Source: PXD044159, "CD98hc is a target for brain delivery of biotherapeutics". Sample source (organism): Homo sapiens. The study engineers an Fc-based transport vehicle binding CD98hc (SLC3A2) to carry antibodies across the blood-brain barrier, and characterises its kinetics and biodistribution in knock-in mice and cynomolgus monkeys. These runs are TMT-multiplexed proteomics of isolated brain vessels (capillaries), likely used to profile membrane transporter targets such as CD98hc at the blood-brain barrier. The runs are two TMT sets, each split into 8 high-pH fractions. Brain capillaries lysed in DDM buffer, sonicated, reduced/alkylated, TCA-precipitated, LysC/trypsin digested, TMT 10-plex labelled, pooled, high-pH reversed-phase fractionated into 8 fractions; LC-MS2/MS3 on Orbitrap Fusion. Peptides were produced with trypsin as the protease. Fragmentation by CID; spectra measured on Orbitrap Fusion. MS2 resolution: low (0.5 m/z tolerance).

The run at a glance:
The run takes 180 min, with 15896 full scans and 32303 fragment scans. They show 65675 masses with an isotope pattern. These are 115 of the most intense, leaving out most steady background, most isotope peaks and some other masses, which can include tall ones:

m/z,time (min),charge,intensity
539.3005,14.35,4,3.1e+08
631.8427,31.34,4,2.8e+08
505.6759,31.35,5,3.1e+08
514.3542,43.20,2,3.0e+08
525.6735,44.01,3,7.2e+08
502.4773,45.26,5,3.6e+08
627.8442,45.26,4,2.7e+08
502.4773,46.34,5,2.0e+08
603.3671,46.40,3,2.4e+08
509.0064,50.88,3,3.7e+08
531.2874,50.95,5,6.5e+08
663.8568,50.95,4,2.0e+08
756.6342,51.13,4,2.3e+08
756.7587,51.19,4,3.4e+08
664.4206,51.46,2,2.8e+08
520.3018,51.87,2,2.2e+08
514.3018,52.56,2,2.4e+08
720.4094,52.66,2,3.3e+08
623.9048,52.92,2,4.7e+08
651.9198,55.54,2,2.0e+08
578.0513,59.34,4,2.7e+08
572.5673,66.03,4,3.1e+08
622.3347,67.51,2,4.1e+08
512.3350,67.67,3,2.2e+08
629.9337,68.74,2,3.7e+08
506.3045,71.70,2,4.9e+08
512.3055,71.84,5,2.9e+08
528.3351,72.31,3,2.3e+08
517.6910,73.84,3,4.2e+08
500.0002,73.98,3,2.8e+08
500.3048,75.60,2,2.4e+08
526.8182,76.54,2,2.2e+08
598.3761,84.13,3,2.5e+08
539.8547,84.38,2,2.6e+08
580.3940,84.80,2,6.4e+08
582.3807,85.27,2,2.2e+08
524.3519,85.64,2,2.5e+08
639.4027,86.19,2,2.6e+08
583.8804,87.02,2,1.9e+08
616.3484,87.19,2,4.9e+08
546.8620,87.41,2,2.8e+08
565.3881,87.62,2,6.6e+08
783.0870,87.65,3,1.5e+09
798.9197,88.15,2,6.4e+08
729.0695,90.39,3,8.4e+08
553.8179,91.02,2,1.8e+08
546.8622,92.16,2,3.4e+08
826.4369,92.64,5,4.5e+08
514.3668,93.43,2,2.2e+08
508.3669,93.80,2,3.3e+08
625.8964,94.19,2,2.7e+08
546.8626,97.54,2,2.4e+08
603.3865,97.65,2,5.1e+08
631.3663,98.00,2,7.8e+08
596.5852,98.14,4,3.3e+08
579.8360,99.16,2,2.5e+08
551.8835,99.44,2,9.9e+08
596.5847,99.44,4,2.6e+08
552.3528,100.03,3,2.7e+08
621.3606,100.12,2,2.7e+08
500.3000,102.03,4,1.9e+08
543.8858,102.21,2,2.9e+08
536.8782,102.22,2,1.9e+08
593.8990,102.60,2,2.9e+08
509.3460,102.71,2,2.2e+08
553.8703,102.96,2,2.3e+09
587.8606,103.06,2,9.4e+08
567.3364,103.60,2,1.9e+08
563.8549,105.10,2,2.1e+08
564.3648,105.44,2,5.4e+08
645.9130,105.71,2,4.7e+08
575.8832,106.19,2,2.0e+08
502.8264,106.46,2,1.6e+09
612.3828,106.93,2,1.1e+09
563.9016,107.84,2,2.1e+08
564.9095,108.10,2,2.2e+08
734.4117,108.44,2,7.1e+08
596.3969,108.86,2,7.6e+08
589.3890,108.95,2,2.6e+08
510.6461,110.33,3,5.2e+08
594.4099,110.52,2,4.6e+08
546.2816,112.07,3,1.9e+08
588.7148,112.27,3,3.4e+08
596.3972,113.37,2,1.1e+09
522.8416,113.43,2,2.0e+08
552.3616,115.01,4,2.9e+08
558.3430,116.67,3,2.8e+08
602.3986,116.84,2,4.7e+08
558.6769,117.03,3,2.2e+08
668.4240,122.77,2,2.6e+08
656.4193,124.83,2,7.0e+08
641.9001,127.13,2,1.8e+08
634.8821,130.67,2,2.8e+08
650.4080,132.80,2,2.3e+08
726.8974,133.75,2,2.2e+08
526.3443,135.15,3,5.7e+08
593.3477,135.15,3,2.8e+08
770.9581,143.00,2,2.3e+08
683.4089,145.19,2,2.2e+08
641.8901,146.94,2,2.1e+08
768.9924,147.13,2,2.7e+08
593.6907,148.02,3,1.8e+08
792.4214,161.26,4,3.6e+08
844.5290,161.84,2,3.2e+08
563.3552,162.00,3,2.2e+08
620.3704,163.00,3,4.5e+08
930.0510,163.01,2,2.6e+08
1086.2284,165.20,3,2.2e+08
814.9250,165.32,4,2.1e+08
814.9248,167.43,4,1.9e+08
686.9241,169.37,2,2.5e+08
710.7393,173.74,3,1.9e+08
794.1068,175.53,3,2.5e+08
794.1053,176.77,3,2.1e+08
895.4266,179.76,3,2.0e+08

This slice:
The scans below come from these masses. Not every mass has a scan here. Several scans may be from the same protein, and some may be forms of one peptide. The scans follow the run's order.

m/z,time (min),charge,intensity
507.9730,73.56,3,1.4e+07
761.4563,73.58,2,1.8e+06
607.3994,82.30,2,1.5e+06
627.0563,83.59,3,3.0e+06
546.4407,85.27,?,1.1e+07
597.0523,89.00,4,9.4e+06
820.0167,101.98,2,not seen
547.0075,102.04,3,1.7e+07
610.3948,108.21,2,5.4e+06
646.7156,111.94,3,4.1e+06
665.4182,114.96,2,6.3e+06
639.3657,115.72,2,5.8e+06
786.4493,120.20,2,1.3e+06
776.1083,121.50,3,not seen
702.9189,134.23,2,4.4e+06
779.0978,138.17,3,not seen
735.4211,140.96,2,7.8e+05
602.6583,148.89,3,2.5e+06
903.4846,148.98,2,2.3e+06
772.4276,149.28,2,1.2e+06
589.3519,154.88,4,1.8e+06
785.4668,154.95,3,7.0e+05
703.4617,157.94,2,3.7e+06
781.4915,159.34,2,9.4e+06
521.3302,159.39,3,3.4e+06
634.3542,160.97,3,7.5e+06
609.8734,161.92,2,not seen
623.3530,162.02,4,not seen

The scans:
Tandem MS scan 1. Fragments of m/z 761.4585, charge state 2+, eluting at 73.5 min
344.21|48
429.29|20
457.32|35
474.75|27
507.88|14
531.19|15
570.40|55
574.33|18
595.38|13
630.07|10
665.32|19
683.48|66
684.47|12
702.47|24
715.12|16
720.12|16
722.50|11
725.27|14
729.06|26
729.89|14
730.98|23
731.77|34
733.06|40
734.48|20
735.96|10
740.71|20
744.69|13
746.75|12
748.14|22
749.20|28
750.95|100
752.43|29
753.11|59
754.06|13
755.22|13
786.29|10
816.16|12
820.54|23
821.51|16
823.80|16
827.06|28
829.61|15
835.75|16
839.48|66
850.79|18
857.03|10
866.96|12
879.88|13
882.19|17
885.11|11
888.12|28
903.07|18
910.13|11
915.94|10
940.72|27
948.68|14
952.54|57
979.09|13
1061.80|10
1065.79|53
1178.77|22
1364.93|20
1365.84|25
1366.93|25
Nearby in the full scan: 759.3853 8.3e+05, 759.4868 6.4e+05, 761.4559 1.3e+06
Interpretation: (+229.16)-NILLHQLQSAR
Estimated probability: 0.99
From: 2'-5'-oligoadenylate synthase 2 (OAS2, P29728)
Interpreted peaks:
ion	m/z
y5	574.33
y6	702.47
y7	839.48
y8	952.54
y9	1065.79
y10	1178.77
b1	344.21
b2	457.32
b3	570.40
b4	683.48
b5	820.54
b6	948.68
b7	1061.80
a2	429.29
parent-H2O++	752.43
b4 13C	684.47

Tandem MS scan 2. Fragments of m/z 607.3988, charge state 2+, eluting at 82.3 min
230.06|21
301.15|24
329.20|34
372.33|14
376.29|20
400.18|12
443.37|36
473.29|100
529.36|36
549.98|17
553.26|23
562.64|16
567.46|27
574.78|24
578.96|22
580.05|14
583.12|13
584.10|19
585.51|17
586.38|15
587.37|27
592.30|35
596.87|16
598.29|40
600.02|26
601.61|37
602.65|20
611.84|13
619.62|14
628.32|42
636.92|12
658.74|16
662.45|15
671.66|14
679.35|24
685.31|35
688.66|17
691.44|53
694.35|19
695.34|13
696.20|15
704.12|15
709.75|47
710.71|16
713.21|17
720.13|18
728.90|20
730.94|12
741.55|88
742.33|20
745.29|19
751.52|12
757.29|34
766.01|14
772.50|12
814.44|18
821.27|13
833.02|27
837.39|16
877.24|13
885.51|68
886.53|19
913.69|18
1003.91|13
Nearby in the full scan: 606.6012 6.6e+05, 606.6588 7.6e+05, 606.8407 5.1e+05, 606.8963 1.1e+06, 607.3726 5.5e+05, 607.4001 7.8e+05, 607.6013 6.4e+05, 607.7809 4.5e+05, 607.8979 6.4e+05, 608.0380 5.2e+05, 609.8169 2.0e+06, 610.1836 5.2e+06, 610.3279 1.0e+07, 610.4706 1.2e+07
Interpretation: (+229.16)-AVEVLPK(+229.16)
Estimated probability: 0.99
From: Gelsolin (GSN, P06396)
Interpreted peaks:
ion	m/z
y1	376.29
y2	473.29
y4	685.31
y5	814.44
y6	913.69
b1	301.15
b2	400.18
b3	529.36
b4	628.32
b5	741.55
a2	372.33
parent-H2O++	598.29

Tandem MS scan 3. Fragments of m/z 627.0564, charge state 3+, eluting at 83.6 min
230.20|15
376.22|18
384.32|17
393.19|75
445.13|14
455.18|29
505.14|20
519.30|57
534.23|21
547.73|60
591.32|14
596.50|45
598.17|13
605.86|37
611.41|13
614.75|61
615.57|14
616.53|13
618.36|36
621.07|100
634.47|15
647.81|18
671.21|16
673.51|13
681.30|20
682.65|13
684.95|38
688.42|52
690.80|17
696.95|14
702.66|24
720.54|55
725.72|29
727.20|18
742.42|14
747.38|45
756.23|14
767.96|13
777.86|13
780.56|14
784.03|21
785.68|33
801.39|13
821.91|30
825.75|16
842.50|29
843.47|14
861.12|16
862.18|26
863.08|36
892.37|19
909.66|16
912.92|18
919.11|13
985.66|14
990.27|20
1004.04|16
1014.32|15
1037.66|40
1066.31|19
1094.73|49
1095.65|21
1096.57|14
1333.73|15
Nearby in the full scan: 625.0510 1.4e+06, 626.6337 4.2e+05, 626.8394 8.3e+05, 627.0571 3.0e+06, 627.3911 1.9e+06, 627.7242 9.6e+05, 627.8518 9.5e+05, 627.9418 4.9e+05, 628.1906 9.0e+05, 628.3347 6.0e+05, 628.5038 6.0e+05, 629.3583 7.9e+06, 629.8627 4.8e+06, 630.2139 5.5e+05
Interpretation: (+229.16)-RPLSLIQGPPGTGK(+229.16)
Estimated probability: 0.99
From: Regulator of nonsense transcripts 1 (UPF1, Q92900)
Interpreted peaks:
ion	m/z
y1	376.22
y3	534.23
y4	591.32
y5	688.42
y6	785.68
y6++	393.19
y7	842.50
y13++	747.38
b6	909.66
b7	1037.66
b7++	519.30
b8	1094.73
b8++	547.73
b11++	673.51
b9++ or b3	596.50
parent-H2O+++	621.07
y7 13C	843.47
b8 13C	1095.65

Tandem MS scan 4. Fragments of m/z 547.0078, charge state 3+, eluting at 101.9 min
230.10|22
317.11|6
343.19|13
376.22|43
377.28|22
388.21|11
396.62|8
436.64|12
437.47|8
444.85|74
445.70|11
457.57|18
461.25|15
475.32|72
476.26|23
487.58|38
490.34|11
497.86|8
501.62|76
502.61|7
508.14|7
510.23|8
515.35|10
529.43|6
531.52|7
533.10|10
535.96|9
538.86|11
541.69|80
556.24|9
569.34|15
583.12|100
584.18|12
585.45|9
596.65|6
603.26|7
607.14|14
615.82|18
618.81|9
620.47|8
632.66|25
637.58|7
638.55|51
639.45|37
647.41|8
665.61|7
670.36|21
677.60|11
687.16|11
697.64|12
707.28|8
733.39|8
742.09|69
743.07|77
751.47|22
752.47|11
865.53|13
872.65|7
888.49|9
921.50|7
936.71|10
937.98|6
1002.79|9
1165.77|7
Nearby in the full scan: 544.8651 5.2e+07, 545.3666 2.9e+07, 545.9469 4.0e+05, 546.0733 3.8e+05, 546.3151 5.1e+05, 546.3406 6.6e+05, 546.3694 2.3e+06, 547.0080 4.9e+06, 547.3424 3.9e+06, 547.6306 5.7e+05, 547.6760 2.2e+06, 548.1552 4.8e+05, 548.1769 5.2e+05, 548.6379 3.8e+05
Interpretation: (+229.16)-RFQINIYVK(+229.16)
Estimated probability: 0.99
From: Lysosome membrane protein 2 (SCARB2, Q14108)
Interpreted peaks:
ion	m/z
y1	376.22
y2	475.32
y3	638.55
y4	751.47
y5	865.53
b4++	388.21
b5	888.49
b5++	444.85
b6++	501.62
b7++	583.12
b8++	632.66
y3-H2O	620.47
b2-H2O	515.35
y2 13C	476.26
y4 13C	752.47

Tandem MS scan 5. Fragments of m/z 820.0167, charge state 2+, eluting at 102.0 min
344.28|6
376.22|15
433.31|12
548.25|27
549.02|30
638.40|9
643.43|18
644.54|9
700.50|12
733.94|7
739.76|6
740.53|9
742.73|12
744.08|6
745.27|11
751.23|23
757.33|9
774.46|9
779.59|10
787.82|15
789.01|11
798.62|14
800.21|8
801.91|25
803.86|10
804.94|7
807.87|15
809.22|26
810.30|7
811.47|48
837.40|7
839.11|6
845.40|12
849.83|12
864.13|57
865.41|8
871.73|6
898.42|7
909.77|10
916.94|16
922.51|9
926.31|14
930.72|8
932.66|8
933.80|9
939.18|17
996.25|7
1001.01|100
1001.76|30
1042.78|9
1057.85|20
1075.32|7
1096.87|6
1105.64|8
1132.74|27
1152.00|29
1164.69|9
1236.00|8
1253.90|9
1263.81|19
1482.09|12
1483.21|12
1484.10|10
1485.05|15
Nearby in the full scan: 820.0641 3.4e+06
Same neutral mass as scan 4, at another charge and at about the same time. Shared peaks include that scan's y1, y3 and y5.
Interpretation: (+229.16)-RFQINIYVK(+229.16)
Estimated probability: 0.90
From: Lysosome membrane protein 2 (SCARB2, Q14108)
Interpreted peaks:
ion	m/z
y1	376.22
y3	638.40
y5	865.41
y5++	433.31
y8	1253.90
b4	774.46
b6	1001.76
b7	1164.69
b8	1263.81
b3-H2O	643.43
b4-NH3	757.33
parent-H2O++	811.47
b3-H2O 13C	644.54

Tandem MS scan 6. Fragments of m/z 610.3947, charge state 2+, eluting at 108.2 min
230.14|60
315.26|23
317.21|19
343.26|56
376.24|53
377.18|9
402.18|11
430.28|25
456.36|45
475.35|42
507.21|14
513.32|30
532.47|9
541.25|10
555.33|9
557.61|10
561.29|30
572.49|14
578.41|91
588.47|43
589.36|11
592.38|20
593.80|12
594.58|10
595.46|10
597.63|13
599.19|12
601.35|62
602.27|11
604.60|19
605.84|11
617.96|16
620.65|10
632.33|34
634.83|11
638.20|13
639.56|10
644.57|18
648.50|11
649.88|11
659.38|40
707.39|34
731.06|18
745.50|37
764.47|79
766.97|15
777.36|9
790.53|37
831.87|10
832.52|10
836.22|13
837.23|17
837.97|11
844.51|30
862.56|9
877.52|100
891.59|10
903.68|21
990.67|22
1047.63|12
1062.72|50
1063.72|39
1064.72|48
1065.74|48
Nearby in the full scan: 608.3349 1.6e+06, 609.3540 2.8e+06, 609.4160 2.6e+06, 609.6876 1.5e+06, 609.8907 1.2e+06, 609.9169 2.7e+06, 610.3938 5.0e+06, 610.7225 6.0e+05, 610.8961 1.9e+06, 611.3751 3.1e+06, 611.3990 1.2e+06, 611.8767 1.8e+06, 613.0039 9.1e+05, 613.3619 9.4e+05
Interpretation: (+229.16)-SIMAIVK(+229.16)
Estimated probability: 0.99
From: Guanine nucleotide-binding protein G(i) subunit alpha-2 (GNAI2, P04899)
Interpreted peaks:
ion	m/z
y1	376.24
y2	475.35
y3	588.47
y4	659.38
y5	790.53
y6	903.68
b1	317.21
b2	430.28
b3	561.29
b4	632.33
b5	745.50
b6	844.51
parent-H2O++	601.35
y1 13C	377.18
y3 13C	589.36

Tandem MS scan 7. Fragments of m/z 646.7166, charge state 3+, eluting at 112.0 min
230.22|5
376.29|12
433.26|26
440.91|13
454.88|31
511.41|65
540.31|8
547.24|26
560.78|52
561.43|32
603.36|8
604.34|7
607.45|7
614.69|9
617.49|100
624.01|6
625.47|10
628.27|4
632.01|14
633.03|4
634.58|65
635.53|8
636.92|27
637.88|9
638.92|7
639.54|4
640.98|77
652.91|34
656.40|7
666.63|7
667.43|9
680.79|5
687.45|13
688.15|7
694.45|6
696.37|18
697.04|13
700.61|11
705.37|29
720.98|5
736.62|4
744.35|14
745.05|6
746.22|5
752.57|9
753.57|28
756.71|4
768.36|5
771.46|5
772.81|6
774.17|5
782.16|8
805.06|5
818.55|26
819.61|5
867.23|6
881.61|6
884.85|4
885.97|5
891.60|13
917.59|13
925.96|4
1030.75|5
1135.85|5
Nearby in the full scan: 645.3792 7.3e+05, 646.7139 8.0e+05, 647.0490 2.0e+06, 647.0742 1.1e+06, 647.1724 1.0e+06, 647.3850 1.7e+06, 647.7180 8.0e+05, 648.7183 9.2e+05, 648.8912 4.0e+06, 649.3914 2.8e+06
Interpretation: (+229.16)-QINWHLVLASNGK(+229.16)
Estimated probability: 0.99
From: NBAS subunit of NRZ tethering complex (NBAS, A2RRP1)
Interpreted peaks:
ion	m/z
y1	376.29
y2	433.26
y3	547.24
y4	634.58
y5	705.37
y6	818.55
y7	917.59
y8	1030.75
b4	771.46
b5++	454.88
b6++	511.41
b7++	560.78
b8++	617.49
b9++	652.91
b10++	696.37
b5-NH3	891.60
b11-H2O++	744.35
y5-H2O or b10-H2O++	687.45
b11++ or b4-H2O	753.57
parent-H2O+++	640.98
y4 13C	635.53
y6 13C	819.61

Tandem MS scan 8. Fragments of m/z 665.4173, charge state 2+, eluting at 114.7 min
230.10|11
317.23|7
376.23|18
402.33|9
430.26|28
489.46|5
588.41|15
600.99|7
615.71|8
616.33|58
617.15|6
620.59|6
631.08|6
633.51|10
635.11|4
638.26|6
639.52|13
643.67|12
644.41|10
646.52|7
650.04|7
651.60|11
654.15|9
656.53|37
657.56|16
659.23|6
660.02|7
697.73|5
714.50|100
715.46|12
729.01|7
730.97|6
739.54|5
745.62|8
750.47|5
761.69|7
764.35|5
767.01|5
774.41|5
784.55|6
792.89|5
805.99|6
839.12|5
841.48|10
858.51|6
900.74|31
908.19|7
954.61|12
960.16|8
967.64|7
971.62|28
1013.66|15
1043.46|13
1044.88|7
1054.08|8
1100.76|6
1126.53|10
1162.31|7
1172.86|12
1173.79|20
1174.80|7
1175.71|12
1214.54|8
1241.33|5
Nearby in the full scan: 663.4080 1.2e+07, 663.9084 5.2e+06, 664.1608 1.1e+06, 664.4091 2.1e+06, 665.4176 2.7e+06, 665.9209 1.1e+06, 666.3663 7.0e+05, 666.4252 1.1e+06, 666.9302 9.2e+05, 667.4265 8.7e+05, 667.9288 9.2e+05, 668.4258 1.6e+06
Interpretation: (+229.16)-VTWAPGLK(+229.16)
Estimated probability: 0.98
From: Integrator complex assembly factor WDR73 (WDR73, Q6P4I2)
Interpreted peaks:
ion	m/z
y1	376.23
y2	489.46
y5	714.50
y6	900.74
b2	430.26
b3	616.33
b5	784.55
b6	841.48
b7	954.61
a2	402.33
a3	588.41
parent-H2O++	656.53
b3 13C	617.15
y5 13C	715.46

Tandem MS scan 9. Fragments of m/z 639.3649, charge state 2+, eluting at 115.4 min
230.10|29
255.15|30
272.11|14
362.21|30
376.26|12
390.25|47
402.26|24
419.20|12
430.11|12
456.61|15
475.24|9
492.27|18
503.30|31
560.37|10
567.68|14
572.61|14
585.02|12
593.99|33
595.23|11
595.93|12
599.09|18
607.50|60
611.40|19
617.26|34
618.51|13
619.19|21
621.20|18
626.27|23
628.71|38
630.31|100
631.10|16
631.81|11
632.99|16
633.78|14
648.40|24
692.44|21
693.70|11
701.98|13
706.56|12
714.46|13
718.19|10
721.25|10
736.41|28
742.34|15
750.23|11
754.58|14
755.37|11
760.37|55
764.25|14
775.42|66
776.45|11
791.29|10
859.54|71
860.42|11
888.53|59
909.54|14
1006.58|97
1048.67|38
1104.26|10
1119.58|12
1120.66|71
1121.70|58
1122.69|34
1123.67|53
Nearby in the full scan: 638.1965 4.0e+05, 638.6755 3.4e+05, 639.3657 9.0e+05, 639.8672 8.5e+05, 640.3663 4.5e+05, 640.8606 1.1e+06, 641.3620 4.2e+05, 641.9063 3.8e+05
Interpretation: (+229.16)-C(+57.02)LGSLVFPR
Estimated probability: 0.99
From: Nitric oxide synthase 3 (NOS3, P29474)
Interpreted peaks:
ion	m/z
y2	272.11
y3	419.20
y7	775.42
y8	888.53
b1	390.25
b2	503.30
b3	560.37
b5	760.37
b6	859.54
b7	1006.58
y2-NH3	255.15
y3-NH3	402.26
b5-H2O	742.34
a1	362.21
a2	475.24
parent-H2O++	630.31
y7 13C	776.45
b6 13C	860.42

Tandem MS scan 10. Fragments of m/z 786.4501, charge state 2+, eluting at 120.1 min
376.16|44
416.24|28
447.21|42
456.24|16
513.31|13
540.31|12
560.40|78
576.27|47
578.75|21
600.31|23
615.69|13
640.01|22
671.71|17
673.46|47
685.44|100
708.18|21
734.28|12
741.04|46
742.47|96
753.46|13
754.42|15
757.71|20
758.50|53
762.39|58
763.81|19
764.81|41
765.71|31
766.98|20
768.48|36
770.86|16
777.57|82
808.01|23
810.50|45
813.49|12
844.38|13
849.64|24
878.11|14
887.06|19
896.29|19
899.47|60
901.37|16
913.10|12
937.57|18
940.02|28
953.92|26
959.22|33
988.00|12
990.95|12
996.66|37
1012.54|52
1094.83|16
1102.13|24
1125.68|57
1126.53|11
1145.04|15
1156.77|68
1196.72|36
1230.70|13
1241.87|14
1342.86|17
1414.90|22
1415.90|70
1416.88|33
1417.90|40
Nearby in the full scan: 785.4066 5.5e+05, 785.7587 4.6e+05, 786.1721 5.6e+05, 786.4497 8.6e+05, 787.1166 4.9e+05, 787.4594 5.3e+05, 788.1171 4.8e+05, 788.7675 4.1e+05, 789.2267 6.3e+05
Interpretation: (+229.16)-WC(+57.02)WHLLAK(+229.16)
Estimated probability: 0.99
From: 2'-5'-oligoadenylate synthase 2 (OAS2, P29728)
Interpreted peaks:
ion	m/z
y1	376.16
y2	447.21
y3	560.40
y4	673.46
y5	810.50
y6	996.66
y7	1156.77
b1	416.24
b2	576.27
b3	762.39
b4	899.47
b5	1012.54
b6	1125.68
b7	1196.72
a3	734.28
parent-H2O++	777.57
b6 13C	1126.53

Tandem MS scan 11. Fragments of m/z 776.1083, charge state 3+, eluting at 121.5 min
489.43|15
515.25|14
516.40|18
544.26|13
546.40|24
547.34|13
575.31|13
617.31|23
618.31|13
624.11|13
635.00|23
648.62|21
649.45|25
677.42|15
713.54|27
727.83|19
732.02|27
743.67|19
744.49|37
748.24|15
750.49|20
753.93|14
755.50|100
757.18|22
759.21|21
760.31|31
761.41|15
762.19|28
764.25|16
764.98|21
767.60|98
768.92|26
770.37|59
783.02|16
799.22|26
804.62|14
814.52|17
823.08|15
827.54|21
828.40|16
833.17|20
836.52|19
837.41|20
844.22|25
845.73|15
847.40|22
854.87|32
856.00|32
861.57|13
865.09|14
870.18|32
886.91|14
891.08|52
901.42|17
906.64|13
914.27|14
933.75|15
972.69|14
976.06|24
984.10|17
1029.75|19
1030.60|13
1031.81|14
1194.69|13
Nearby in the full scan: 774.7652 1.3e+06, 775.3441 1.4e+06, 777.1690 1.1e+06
Interpretation: (+229.16)-IGDLQAFQGHGAGNLAGLK(+229.16) isolated at M+1
Estimated probability: 0.55
Alternative assignments: (+229.16)-IGDLQ(+0.98)AFQGHGAGNLAGLK(+229.16) (0.15); (+229.16)-IGDLQAFQ(+0.98)GHGAGNLAGLK(+229.16) (0.15); anything else (0.15)
From: Amino acid transporter heavy chain SLC3A2 (SLC3A2, P08195)
Interpreted peaks, assuming the first:
ion	m/z
y2	489.43
y3	546.40
y4	617.31
y7	901.42
y8	972.69
b6	827.54
b11++	677.42
b15++	854.87
b3 or y9++	515.25

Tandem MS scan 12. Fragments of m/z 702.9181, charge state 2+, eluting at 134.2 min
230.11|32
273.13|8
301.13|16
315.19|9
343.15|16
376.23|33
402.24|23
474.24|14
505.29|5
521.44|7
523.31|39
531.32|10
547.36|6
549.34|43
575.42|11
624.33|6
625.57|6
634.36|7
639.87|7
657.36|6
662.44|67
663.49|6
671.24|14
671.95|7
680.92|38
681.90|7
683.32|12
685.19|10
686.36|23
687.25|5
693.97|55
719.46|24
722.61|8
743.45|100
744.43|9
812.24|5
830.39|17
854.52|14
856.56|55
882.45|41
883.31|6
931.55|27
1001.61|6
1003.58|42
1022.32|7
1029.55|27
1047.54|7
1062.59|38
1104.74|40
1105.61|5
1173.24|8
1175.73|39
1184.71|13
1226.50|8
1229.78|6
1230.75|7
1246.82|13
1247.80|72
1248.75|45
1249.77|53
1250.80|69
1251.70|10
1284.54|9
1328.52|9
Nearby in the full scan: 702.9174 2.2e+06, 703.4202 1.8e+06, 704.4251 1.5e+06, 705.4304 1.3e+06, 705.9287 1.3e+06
Interpretation: (+229.16)-ATFLGYFK(+229.16)
Estimated probability: 0.99
From: Gelsolin (GSN, P06396)
Interpreted peaks:
ion	m/z
y1	376.23
y2	523.31
y3	686.36
y4	743.45
y5	856.56
y6	1003.58
y7	1104.74
b1	301.13
b2	402.24
b3	549.34
b4	662.44
b5	719.46
b6	882.45
b7	1029.55
y2-H2O	505.29
b3-H2O	531.32
a1	273.13
a3	521.44
a4	634.36
a6	854.52
a7	1001.61
parent-H2O++	693.97
b4 13C	663.49
y3 13C	687.25
y4 13C	744.43
b6 13C	883.31
y7 13C	1105.61

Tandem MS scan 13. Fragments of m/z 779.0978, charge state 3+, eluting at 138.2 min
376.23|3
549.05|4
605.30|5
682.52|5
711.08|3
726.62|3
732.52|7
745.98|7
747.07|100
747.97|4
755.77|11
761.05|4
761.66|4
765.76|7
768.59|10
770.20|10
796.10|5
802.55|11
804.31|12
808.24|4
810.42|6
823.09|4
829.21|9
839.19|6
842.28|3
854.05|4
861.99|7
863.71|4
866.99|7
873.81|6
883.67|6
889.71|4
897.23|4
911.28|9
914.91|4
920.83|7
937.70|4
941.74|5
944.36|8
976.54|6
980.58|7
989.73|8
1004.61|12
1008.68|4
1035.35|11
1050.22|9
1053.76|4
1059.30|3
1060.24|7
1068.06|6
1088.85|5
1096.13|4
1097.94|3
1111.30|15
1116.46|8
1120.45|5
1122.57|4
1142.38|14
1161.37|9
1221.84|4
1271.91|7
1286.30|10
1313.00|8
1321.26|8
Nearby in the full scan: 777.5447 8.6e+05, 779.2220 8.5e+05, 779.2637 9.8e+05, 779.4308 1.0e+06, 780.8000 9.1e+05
Interpretation: HVFWGSGSHTLPALLENLK(+229.16)
Estimated probability: 0.80
Alternative assignments: anything else (0.20)
From: Transferrin receptor protein 1 (TFRC, P02786), if the peptide is right
Interpreted peaks:
ion	m/z
y1	376.23
y4	732.52
y15++	883.67
y16++	976.54
y17++	1050.22
b11++	605.30
b14++	745.98
b16++	866.99
b18++	980.58
b15++ or y13-H2O++	802.55

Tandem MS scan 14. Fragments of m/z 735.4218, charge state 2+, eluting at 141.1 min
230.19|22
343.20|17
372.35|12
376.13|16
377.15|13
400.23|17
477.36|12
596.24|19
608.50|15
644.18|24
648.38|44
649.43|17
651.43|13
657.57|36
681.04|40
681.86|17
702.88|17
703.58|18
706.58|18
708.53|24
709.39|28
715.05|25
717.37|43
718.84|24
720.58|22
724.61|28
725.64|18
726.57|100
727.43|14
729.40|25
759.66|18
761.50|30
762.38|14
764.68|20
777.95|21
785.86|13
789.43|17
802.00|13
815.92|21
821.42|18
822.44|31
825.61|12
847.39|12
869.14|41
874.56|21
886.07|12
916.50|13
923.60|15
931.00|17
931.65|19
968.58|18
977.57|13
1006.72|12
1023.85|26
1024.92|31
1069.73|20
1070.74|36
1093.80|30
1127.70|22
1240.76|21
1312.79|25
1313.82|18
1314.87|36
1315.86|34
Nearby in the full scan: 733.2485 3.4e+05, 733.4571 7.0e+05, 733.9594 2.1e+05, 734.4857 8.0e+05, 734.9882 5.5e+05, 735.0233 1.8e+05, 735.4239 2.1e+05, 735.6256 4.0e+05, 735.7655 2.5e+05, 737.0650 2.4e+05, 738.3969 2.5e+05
Interpretation: (+229.16)-FSIAILGSYNR
Estimated probability: 0.99
From: Integrin alpha-1 (ITGA1, P56199)
Interpreted peaks:
ion	m/z
y5	596.24
y6	709.39
y7	822.44
y9	1006.72
y10	1093.80
b4	648.38
b5	761.50
b6	874.56
b7	931.65
parent-H2O++	726.57
b4 13C	649.43
b5 13C	762.38

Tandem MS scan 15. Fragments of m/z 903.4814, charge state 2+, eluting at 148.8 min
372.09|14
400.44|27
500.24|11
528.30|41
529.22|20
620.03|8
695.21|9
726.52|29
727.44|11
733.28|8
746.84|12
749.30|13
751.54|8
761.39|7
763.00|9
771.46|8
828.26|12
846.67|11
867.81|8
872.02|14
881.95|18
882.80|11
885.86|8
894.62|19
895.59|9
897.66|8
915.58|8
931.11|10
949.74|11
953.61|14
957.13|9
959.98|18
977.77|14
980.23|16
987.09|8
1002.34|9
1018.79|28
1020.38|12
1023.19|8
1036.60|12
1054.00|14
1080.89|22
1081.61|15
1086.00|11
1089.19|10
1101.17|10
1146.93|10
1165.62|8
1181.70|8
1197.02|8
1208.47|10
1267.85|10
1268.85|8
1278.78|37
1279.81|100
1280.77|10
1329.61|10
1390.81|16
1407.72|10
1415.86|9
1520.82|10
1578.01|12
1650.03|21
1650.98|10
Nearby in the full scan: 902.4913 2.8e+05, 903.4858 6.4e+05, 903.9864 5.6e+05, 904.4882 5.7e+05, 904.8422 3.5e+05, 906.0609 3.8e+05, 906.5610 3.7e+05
Interpretation: (+229.16)-GLQPTPMTLVFGC(+57.02)R
Estimated probability: 0.90
From: Nitric oxide synthase 3 (NOS3, P29474)
Interpreted peaks:
ion	m/z
y6	751.54
y10	1181.70
y11	1278.78
b2	400.44
b3	528.30
b5	726.52
b10	1267.85
parent-H2O++	894.62
b5 13C	727.44
b10 13C	1268.85

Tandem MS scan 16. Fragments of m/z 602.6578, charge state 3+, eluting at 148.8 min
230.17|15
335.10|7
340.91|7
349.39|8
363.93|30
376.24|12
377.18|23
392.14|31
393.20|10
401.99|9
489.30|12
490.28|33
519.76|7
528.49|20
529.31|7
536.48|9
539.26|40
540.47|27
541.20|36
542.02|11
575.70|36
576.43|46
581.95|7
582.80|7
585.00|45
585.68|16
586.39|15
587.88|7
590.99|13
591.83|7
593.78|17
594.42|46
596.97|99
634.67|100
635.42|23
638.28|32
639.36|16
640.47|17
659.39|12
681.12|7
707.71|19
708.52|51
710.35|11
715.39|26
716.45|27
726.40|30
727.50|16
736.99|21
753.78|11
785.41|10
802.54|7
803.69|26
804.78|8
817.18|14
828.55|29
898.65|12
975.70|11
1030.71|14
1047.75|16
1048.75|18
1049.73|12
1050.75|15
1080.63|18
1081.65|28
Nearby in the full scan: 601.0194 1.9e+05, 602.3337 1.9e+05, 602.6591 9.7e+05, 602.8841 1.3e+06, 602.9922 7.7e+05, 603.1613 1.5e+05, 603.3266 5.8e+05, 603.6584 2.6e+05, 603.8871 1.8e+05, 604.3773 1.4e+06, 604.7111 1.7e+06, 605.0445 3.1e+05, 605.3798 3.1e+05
Interpretation: (+229.16)-GLQPTPMTLVFGC(+57.02)R
Estimated probability: 0.99
From: Nitric oxide synthase 3 (NOS3, P29474)
Interpreted peaks:
ion	m/z
y2	335.10
y3	392.14
y4	539.26
y5	638.28
y6++	376.24
y9	1080.63
y9++	541.20
b5	726.40
b8++	528.49
b9++	585.00
b10++	634.67
parent-H2O+++	596.97
y3 13C	393.20
y5 13C	639.36
b5 13C	727.50

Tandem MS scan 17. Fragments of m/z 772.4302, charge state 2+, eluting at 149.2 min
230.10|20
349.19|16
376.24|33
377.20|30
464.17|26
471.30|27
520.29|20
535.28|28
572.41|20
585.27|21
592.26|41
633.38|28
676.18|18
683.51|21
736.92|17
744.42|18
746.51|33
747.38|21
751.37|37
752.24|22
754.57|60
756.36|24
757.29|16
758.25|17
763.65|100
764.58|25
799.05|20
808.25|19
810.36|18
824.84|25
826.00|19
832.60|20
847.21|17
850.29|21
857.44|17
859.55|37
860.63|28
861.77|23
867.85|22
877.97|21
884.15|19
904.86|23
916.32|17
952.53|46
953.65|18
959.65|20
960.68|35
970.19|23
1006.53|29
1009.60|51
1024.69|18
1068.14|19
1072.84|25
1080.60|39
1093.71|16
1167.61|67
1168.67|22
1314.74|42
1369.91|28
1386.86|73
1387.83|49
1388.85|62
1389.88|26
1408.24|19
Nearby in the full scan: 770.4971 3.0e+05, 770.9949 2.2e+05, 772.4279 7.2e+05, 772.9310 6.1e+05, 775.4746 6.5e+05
Interpretation: (+229.16)-FSAGPGLFSYIR
Estimated probability: 0.99
From: Amino acid transporter heavy chain SLC3A2 (SLC3A2, P08195)
Interpreted peaks:
ion	m/z
y8	952.53
y9	1009.60
y10	1080.60
y11	1167.61
b1	377.20
b2	464.17
b3	535.28
b4	592.26
b6	746.51
b7	859.55
b8	1006.53
b9	1093.71
y4-H2O	520.29
a1	349.19
parent-H2O++	763.65
b6 13C	747.38
y8 13C	953.65
y11 13C	1168.67

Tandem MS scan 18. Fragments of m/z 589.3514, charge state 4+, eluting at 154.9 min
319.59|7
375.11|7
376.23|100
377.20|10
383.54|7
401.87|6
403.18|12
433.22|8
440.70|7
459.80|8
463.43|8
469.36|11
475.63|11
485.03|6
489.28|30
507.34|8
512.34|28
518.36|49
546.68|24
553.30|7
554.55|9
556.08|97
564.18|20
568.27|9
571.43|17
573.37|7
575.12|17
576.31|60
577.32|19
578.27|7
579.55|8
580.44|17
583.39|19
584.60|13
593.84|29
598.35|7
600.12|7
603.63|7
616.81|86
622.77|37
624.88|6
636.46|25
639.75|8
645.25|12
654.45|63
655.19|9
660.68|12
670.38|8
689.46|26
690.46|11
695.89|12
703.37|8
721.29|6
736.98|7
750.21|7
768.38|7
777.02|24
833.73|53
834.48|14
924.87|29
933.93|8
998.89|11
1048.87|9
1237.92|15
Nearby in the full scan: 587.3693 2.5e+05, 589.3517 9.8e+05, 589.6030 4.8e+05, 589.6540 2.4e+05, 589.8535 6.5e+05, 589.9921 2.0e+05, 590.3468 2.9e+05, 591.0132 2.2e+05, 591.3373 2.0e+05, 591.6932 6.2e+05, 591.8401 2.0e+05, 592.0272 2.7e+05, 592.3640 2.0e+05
Interpretation: (+229.16)-SLAHLETLSHSFILSLK(+229.16)
Estimated probability: 0.99
From: NBAS subunit of NRZ tethering complex (NBAS, A2RRP1)
Interpreted peaks:
ion	m/z
y1	376.23
y2	489.28
y3	576.31
y4	689.46
y5++	401.87
b4++	319.59
b6++	440.70
b11++	703.37
b11+++	469.36
b12++	777.02
b12+++	518.36
b13++	833.73
b13+++	556.08
b14+++	593.84
b15++	933.93
b15+++	622.77
b16+++	660.68
y1 13C	377.20
y3 13C	577.32
y4 13C	690.46

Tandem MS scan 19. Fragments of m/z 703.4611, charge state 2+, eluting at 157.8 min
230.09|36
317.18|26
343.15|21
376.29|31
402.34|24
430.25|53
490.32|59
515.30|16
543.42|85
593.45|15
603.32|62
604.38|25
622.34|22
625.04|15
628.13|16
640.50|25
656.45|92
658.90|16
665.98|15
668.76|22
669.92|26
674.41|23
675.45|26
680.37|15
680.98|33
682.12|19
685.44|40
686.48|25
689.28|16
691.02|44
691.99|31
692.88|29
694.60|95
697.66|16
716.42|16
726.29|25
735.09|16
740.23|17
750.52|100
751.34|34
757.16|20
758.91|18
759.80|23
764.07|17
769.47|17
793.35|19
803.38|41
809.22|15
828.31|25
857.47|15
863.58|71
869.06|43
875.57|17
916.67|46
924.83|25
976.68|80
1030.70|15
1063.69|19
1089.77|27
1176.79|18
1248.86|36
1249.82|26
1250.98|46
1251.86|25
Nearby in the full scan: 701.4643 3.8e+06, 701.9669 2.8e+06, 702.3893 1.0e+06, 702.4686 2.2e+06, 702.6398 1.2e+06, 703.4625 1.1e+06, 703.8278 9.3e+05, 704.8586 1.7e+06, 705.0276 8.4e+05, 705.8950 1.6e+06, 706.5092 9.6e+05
Interpretation: (+229.16)-SIILFLNK(+229.16)
Estimated probability: 0.95
From: Guanine nucleotide-binding protein G(i) subunit alpha-2 (GNAI2, P04899) (or a close relative)
Interpreted peaks:
ion	m/z
y1	376.29
y2	490.32
y3	603.32
y4	750.52
y5	863.58
y6	976.68
y7	1089.77
b1	317.18
b2	430.25
b3	543.42
b4	656.45
b6	916.67
b7	1030.70
a2	402.34
a3	515.30
parent-H2O++	694.60
y3 13C	604.38
y4 13C	751.34

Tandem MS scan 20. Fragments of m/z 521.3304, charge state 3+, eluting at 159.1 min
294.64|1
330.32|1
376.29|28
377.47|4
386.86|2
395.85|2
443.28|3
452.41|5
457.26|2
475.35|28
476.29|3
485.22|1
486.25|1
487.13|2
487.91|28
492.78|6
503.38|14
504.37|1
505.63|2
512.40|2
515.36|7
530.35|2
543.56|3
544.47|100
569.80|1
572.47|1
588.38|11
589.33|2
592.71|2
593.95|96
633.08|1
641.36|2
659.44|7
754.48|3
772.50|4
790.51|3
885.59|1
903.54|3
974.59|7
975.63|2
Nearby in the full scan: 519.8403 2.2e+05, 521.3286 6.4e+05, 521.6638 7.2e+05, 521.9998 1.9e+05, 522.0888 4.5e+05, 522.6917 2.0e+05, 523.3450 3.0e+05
Relative to scan 6, this peptide measures about 342.19 Da heavier. The peaks in common include that scan's y1, y2, y3 and y5. Moved by the same mass: that scan's b2 to 772.50 (b5 here), b4 to 974.59 (b7 here).
Interpretation: (+229.16)-TIQSIMAIVK(+229.16)
Estimated probability: 0.99
From: Guanine nucleotide-binding protein G(i) subunit alpha-2 (GNAI2, P04899)
Interpreted peaks:
ion	m/z
y1	376.29
y2	475.35
y3	588.38
y5	790.51
y5++	395.85
b5	772.50
b7	974.59
b7++	487.91
b9++	593.95
b5-H2O	754.48
b8++ or a3	544.47
parent-H2O+++	515.36
y1 13C	377.47
y2 13C	476.29
y3 13C	589.33
b7 13C	975.63

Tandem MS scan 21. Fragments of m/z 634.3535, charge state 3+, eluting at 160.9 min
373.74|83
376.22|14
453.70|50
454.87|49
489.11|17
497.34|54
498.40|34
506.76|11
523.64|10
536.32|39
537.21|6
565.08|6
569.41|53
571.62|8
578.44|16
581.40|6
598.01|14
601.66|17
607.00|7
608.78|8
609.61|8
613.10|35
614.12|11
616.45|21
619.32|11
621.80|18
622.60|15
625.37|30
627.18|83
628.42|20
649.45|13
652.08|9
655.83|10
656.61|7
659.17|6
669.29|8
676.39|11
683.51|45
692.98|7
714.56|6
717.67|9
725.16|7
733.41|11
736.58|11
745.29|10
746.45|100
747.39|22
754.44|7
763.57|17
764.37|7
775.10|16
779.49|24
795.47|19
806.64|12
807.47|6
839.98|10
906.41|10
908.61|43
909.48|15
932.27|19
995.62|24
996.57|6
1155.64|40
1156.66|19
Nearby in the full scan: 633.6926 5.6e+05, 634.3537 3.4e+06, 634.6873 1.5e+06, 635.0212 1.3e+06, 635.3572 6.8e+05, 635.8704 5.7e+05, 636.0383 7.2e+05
Interpretation: (+229.16)-ITFGFISC(+57.02)PIC(+57.02)K(+229.16)
Estimated probability: 0.99
From: E3 ubiquitin-protein ligase MYCBP2 (MYCBP2, O75592)
Interpreted peaks:
ion	m/z
y1	376.22
y2	536.32
y3	649.45
y4	746.45
y4++	373.74
y5	906.41
y5++	453.70
y6++	497.34
y9++	655.83
b5	795.47
b6	908.61
b7	995.62
b8	1155.64
b8++	578.44
b10++	683.51
b11++	763.57
b8-H2O++	569.41
b11-H2O++	754.44
b9++ or y8++	627.18
y2 13C	537.21
y4 13C	747.39
b6 13C	909.48
b7 13C	996.57
b8 13C	1156.66

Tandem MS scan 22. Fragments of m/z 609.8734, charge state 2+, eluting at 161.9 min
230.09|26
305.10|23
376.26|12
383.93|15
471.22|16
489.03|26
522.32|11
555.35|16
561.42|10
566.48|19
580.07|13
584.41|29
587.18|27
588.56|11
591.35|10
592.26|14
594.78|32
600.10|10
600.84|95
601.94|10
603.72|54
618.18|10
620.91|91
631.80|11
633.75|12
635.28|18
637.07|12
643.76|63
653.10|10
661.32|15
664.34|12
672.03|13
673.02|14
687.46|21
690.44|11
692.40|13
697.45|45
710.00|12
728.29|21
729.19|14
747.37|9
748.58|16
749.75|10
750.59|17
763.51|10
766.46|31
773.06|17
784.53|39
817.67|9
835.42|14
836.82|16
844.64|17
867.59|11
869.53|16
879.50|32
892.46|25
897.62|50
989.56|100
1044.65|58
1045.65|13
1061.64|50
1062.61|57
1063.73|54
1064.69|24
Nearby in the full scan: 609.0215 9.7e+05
Interpretation: (+229.16)-PGSLLSLFR
Estimated probability: 0.99
From: Amino acid transporter heavy chain SLC3A2 (SLC3A2, P08195)
Interpreted peaks:
ion	m/z
y4	522.32
y5	635.28
y6	748.58
y7	835.42
y8	892.46
b3	471.22
b4	584.41
b5	697.45
b6	784.53
b7	897.62
b8	1044.65
b6-H2O	766.46
parent-H2O++	600.84
b8 13C	1045.65

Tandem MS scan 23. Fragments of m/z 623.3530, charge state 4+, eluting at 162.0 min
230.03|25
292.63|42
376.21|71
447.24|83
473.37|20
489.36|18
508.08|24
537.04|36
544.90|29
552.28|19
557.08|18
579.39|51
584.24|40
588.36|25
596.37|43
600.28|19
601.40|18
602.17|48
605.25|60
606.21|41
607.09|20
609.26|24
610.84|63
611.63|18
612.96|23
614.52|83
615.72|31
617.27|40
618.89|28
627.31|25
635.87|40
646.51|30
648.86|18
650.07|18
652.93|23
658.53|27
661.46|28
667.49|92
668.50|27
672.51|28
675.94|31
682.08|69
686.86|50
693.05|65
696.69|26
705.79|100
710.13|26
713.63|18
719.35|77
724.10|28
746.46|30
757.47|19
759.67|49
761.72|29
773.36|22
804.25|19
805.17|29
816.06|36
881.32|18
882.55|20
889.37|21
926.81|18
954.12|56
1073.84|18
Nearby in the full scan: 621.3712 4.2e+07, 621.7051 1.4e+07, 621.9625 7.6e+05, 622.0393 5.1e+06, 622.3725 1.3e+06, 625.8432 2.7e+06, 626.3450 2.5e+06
Interpretation: (+229.16)-TFQLYSHNLIALFEHAK(+229.16)
Estimated probability: 0.99
From: Mitogen-activated protein kinase kinase kinase kinase 5 (MAP4K5, Q9Y4K4)
Interpreted peaks:
ion	m/z
y1	376.21
y2	447.24
y3	584.24
y3++	292.63
y8++	579.39
y9++	635.87
y10++	693.05
y11++	761.72
y11+++	508.08
y12++	805.17
y12+++	537.04
b4	719.35
b5	882.55
b8++	610.84
b9++	667.49
b10++	724.10
b11++	759.67
b12++	816.06
b13++	889.37
b14++	954.12
b15+++	682.08
b16+++	705.79
b3-H2O	588.36
b9-H2O++	658.53
parent-H2O++++	618.89

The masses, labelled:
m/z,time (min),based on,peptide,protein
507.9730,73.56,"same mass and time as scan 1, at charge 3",(+229.16)-NILLHQLQSAR,OAS2
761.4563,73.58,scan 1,(+229.16)-NILLHQLQSAR,OAS2
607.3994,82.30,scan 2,(+229.16)-AVEVLPK(+229.16),GSN
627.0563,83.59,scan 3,(+229.16)-RPLSLIQGPPGTGK(+229.16),UPF1
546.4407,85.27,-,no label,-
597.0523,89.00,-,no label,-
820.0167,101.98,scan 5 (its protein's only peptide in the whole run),(+229.16)-RFQINIYVK(+229.16),SCARB2 (rests on one peptide)
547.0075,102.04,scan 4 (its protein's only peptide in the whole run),(+229.16)-RFQINIYVK(+229.16),SCARB2 (rests on one peptide)
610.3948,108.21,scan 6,(+229.16)-SIMAIVK(+229.16),GNAI2
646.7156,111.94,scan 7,(+229.16)-QINWHLVLASNGK(+229.16),NBAS
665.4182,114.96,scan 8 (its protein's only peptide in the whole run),(+229.16)-VTWAPGLK(+229.16),WDR73 (rests on one peptide)
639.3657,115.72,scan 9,(+229.16)-C(+57.02)LGSLVFPR,NOS3
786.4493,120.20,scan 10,(+229.16)-WC(+57.02)WHLLAK(+229.16),OAS2
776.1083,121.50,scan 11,(+229.16)-IGDLQAFQGHGAGNLAGLK(+229.16) isolated at M+1 (modification uncertain),SLC3A2
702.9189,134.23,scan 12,(+229.16)-ATFLGYFK(+229.16),GSN
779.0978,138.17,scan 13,HVFWGSGSHTLPALLENLK(+229.16) (uncertain),"TFRC, if the peptide is right"
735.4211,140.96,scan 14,(+229.16)-FSIAILGSYNR,ITGA1
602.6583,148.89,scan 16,(+229.16)-GLQPTPMTLVFGC(+57.02)R,NOS3
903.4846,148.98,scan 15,(+229.16)-GLQPTPMTLVFGC(+57.02)R,NOS3
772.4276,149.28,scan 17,(+229.16)-FSAGPGLFSYIR,SLC3A2
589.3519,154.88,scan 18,(+229.16)-SLAHLETLSHSFILSLK(+229.16),NBAS
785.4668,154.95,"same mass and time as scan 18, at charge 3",(+229.16)-SLAHLETLSHSFILSLK(+229.16),NBAS
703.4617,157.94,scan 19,(+229.16)-SIILFLNK(+229.16),GNAI2 (or a close relative)
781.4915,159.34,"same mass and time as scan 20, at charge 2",(+229.16)-TIQSIMAIVK(+229.16),GNAI2
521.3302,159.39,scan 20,(+229.16)-TIQSIMAIVK(+229.16),GNAI2
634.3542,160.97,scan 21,(+229.16)-ITFGFISC(+57.02)PIC(+57.02)K(+229.16),MYCBP2
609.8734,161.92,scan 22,(+229.16)-PGSLLSLFR,SLC3A2
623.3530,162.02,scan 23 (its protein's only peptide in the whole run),(+229.16)-TFQLYSHNLIALFEHAK(+229.16),MAP4K5 (rests on one peptide)

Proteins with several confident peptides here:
- Scans 1 and 10: 2 peptides of 2'-5'-oligoadenylate synthase 2 (OAS2, P29728). These scans cover residues 278-288 and 651-658 of its 719 residues.
- Scans 2 and 12: 2 peptides of Gelsolin (GSN, P06396). These scans cover residues 155-162 and 578-584 of its 782 residues.
- Scans 6, 19 and 20: 3 peptides of Guanine nucleotide-binding protein G(i) subunit alpha-2 (GNAI2, P04899). These scans cover residues 77-86 and 264-271 of its 355 residues. 1 of the peptides could also come from a close relative.
- Scans 7 and 18: 2 peptides of NBAS subunit of NRZ tethering complex (NBAS, A2RRP1). These scans cover residues 87-99 and 1961-1977 of its 2371 residues.
- Scans 9, 15 and 16: 2 peptides of Nitric oxide synthase 3 (NOS3, P29474). These scans cover residues 99-107 and 1036-1049 of its 1203 residues.
- Scans 11, 17 and 22: 3 peptides of Amino acid transporter heavy chain SLC3A2 (SLC3A2, P08195). These scans cover residues 227-245, 516-524 and 544-555 of its 630 residues.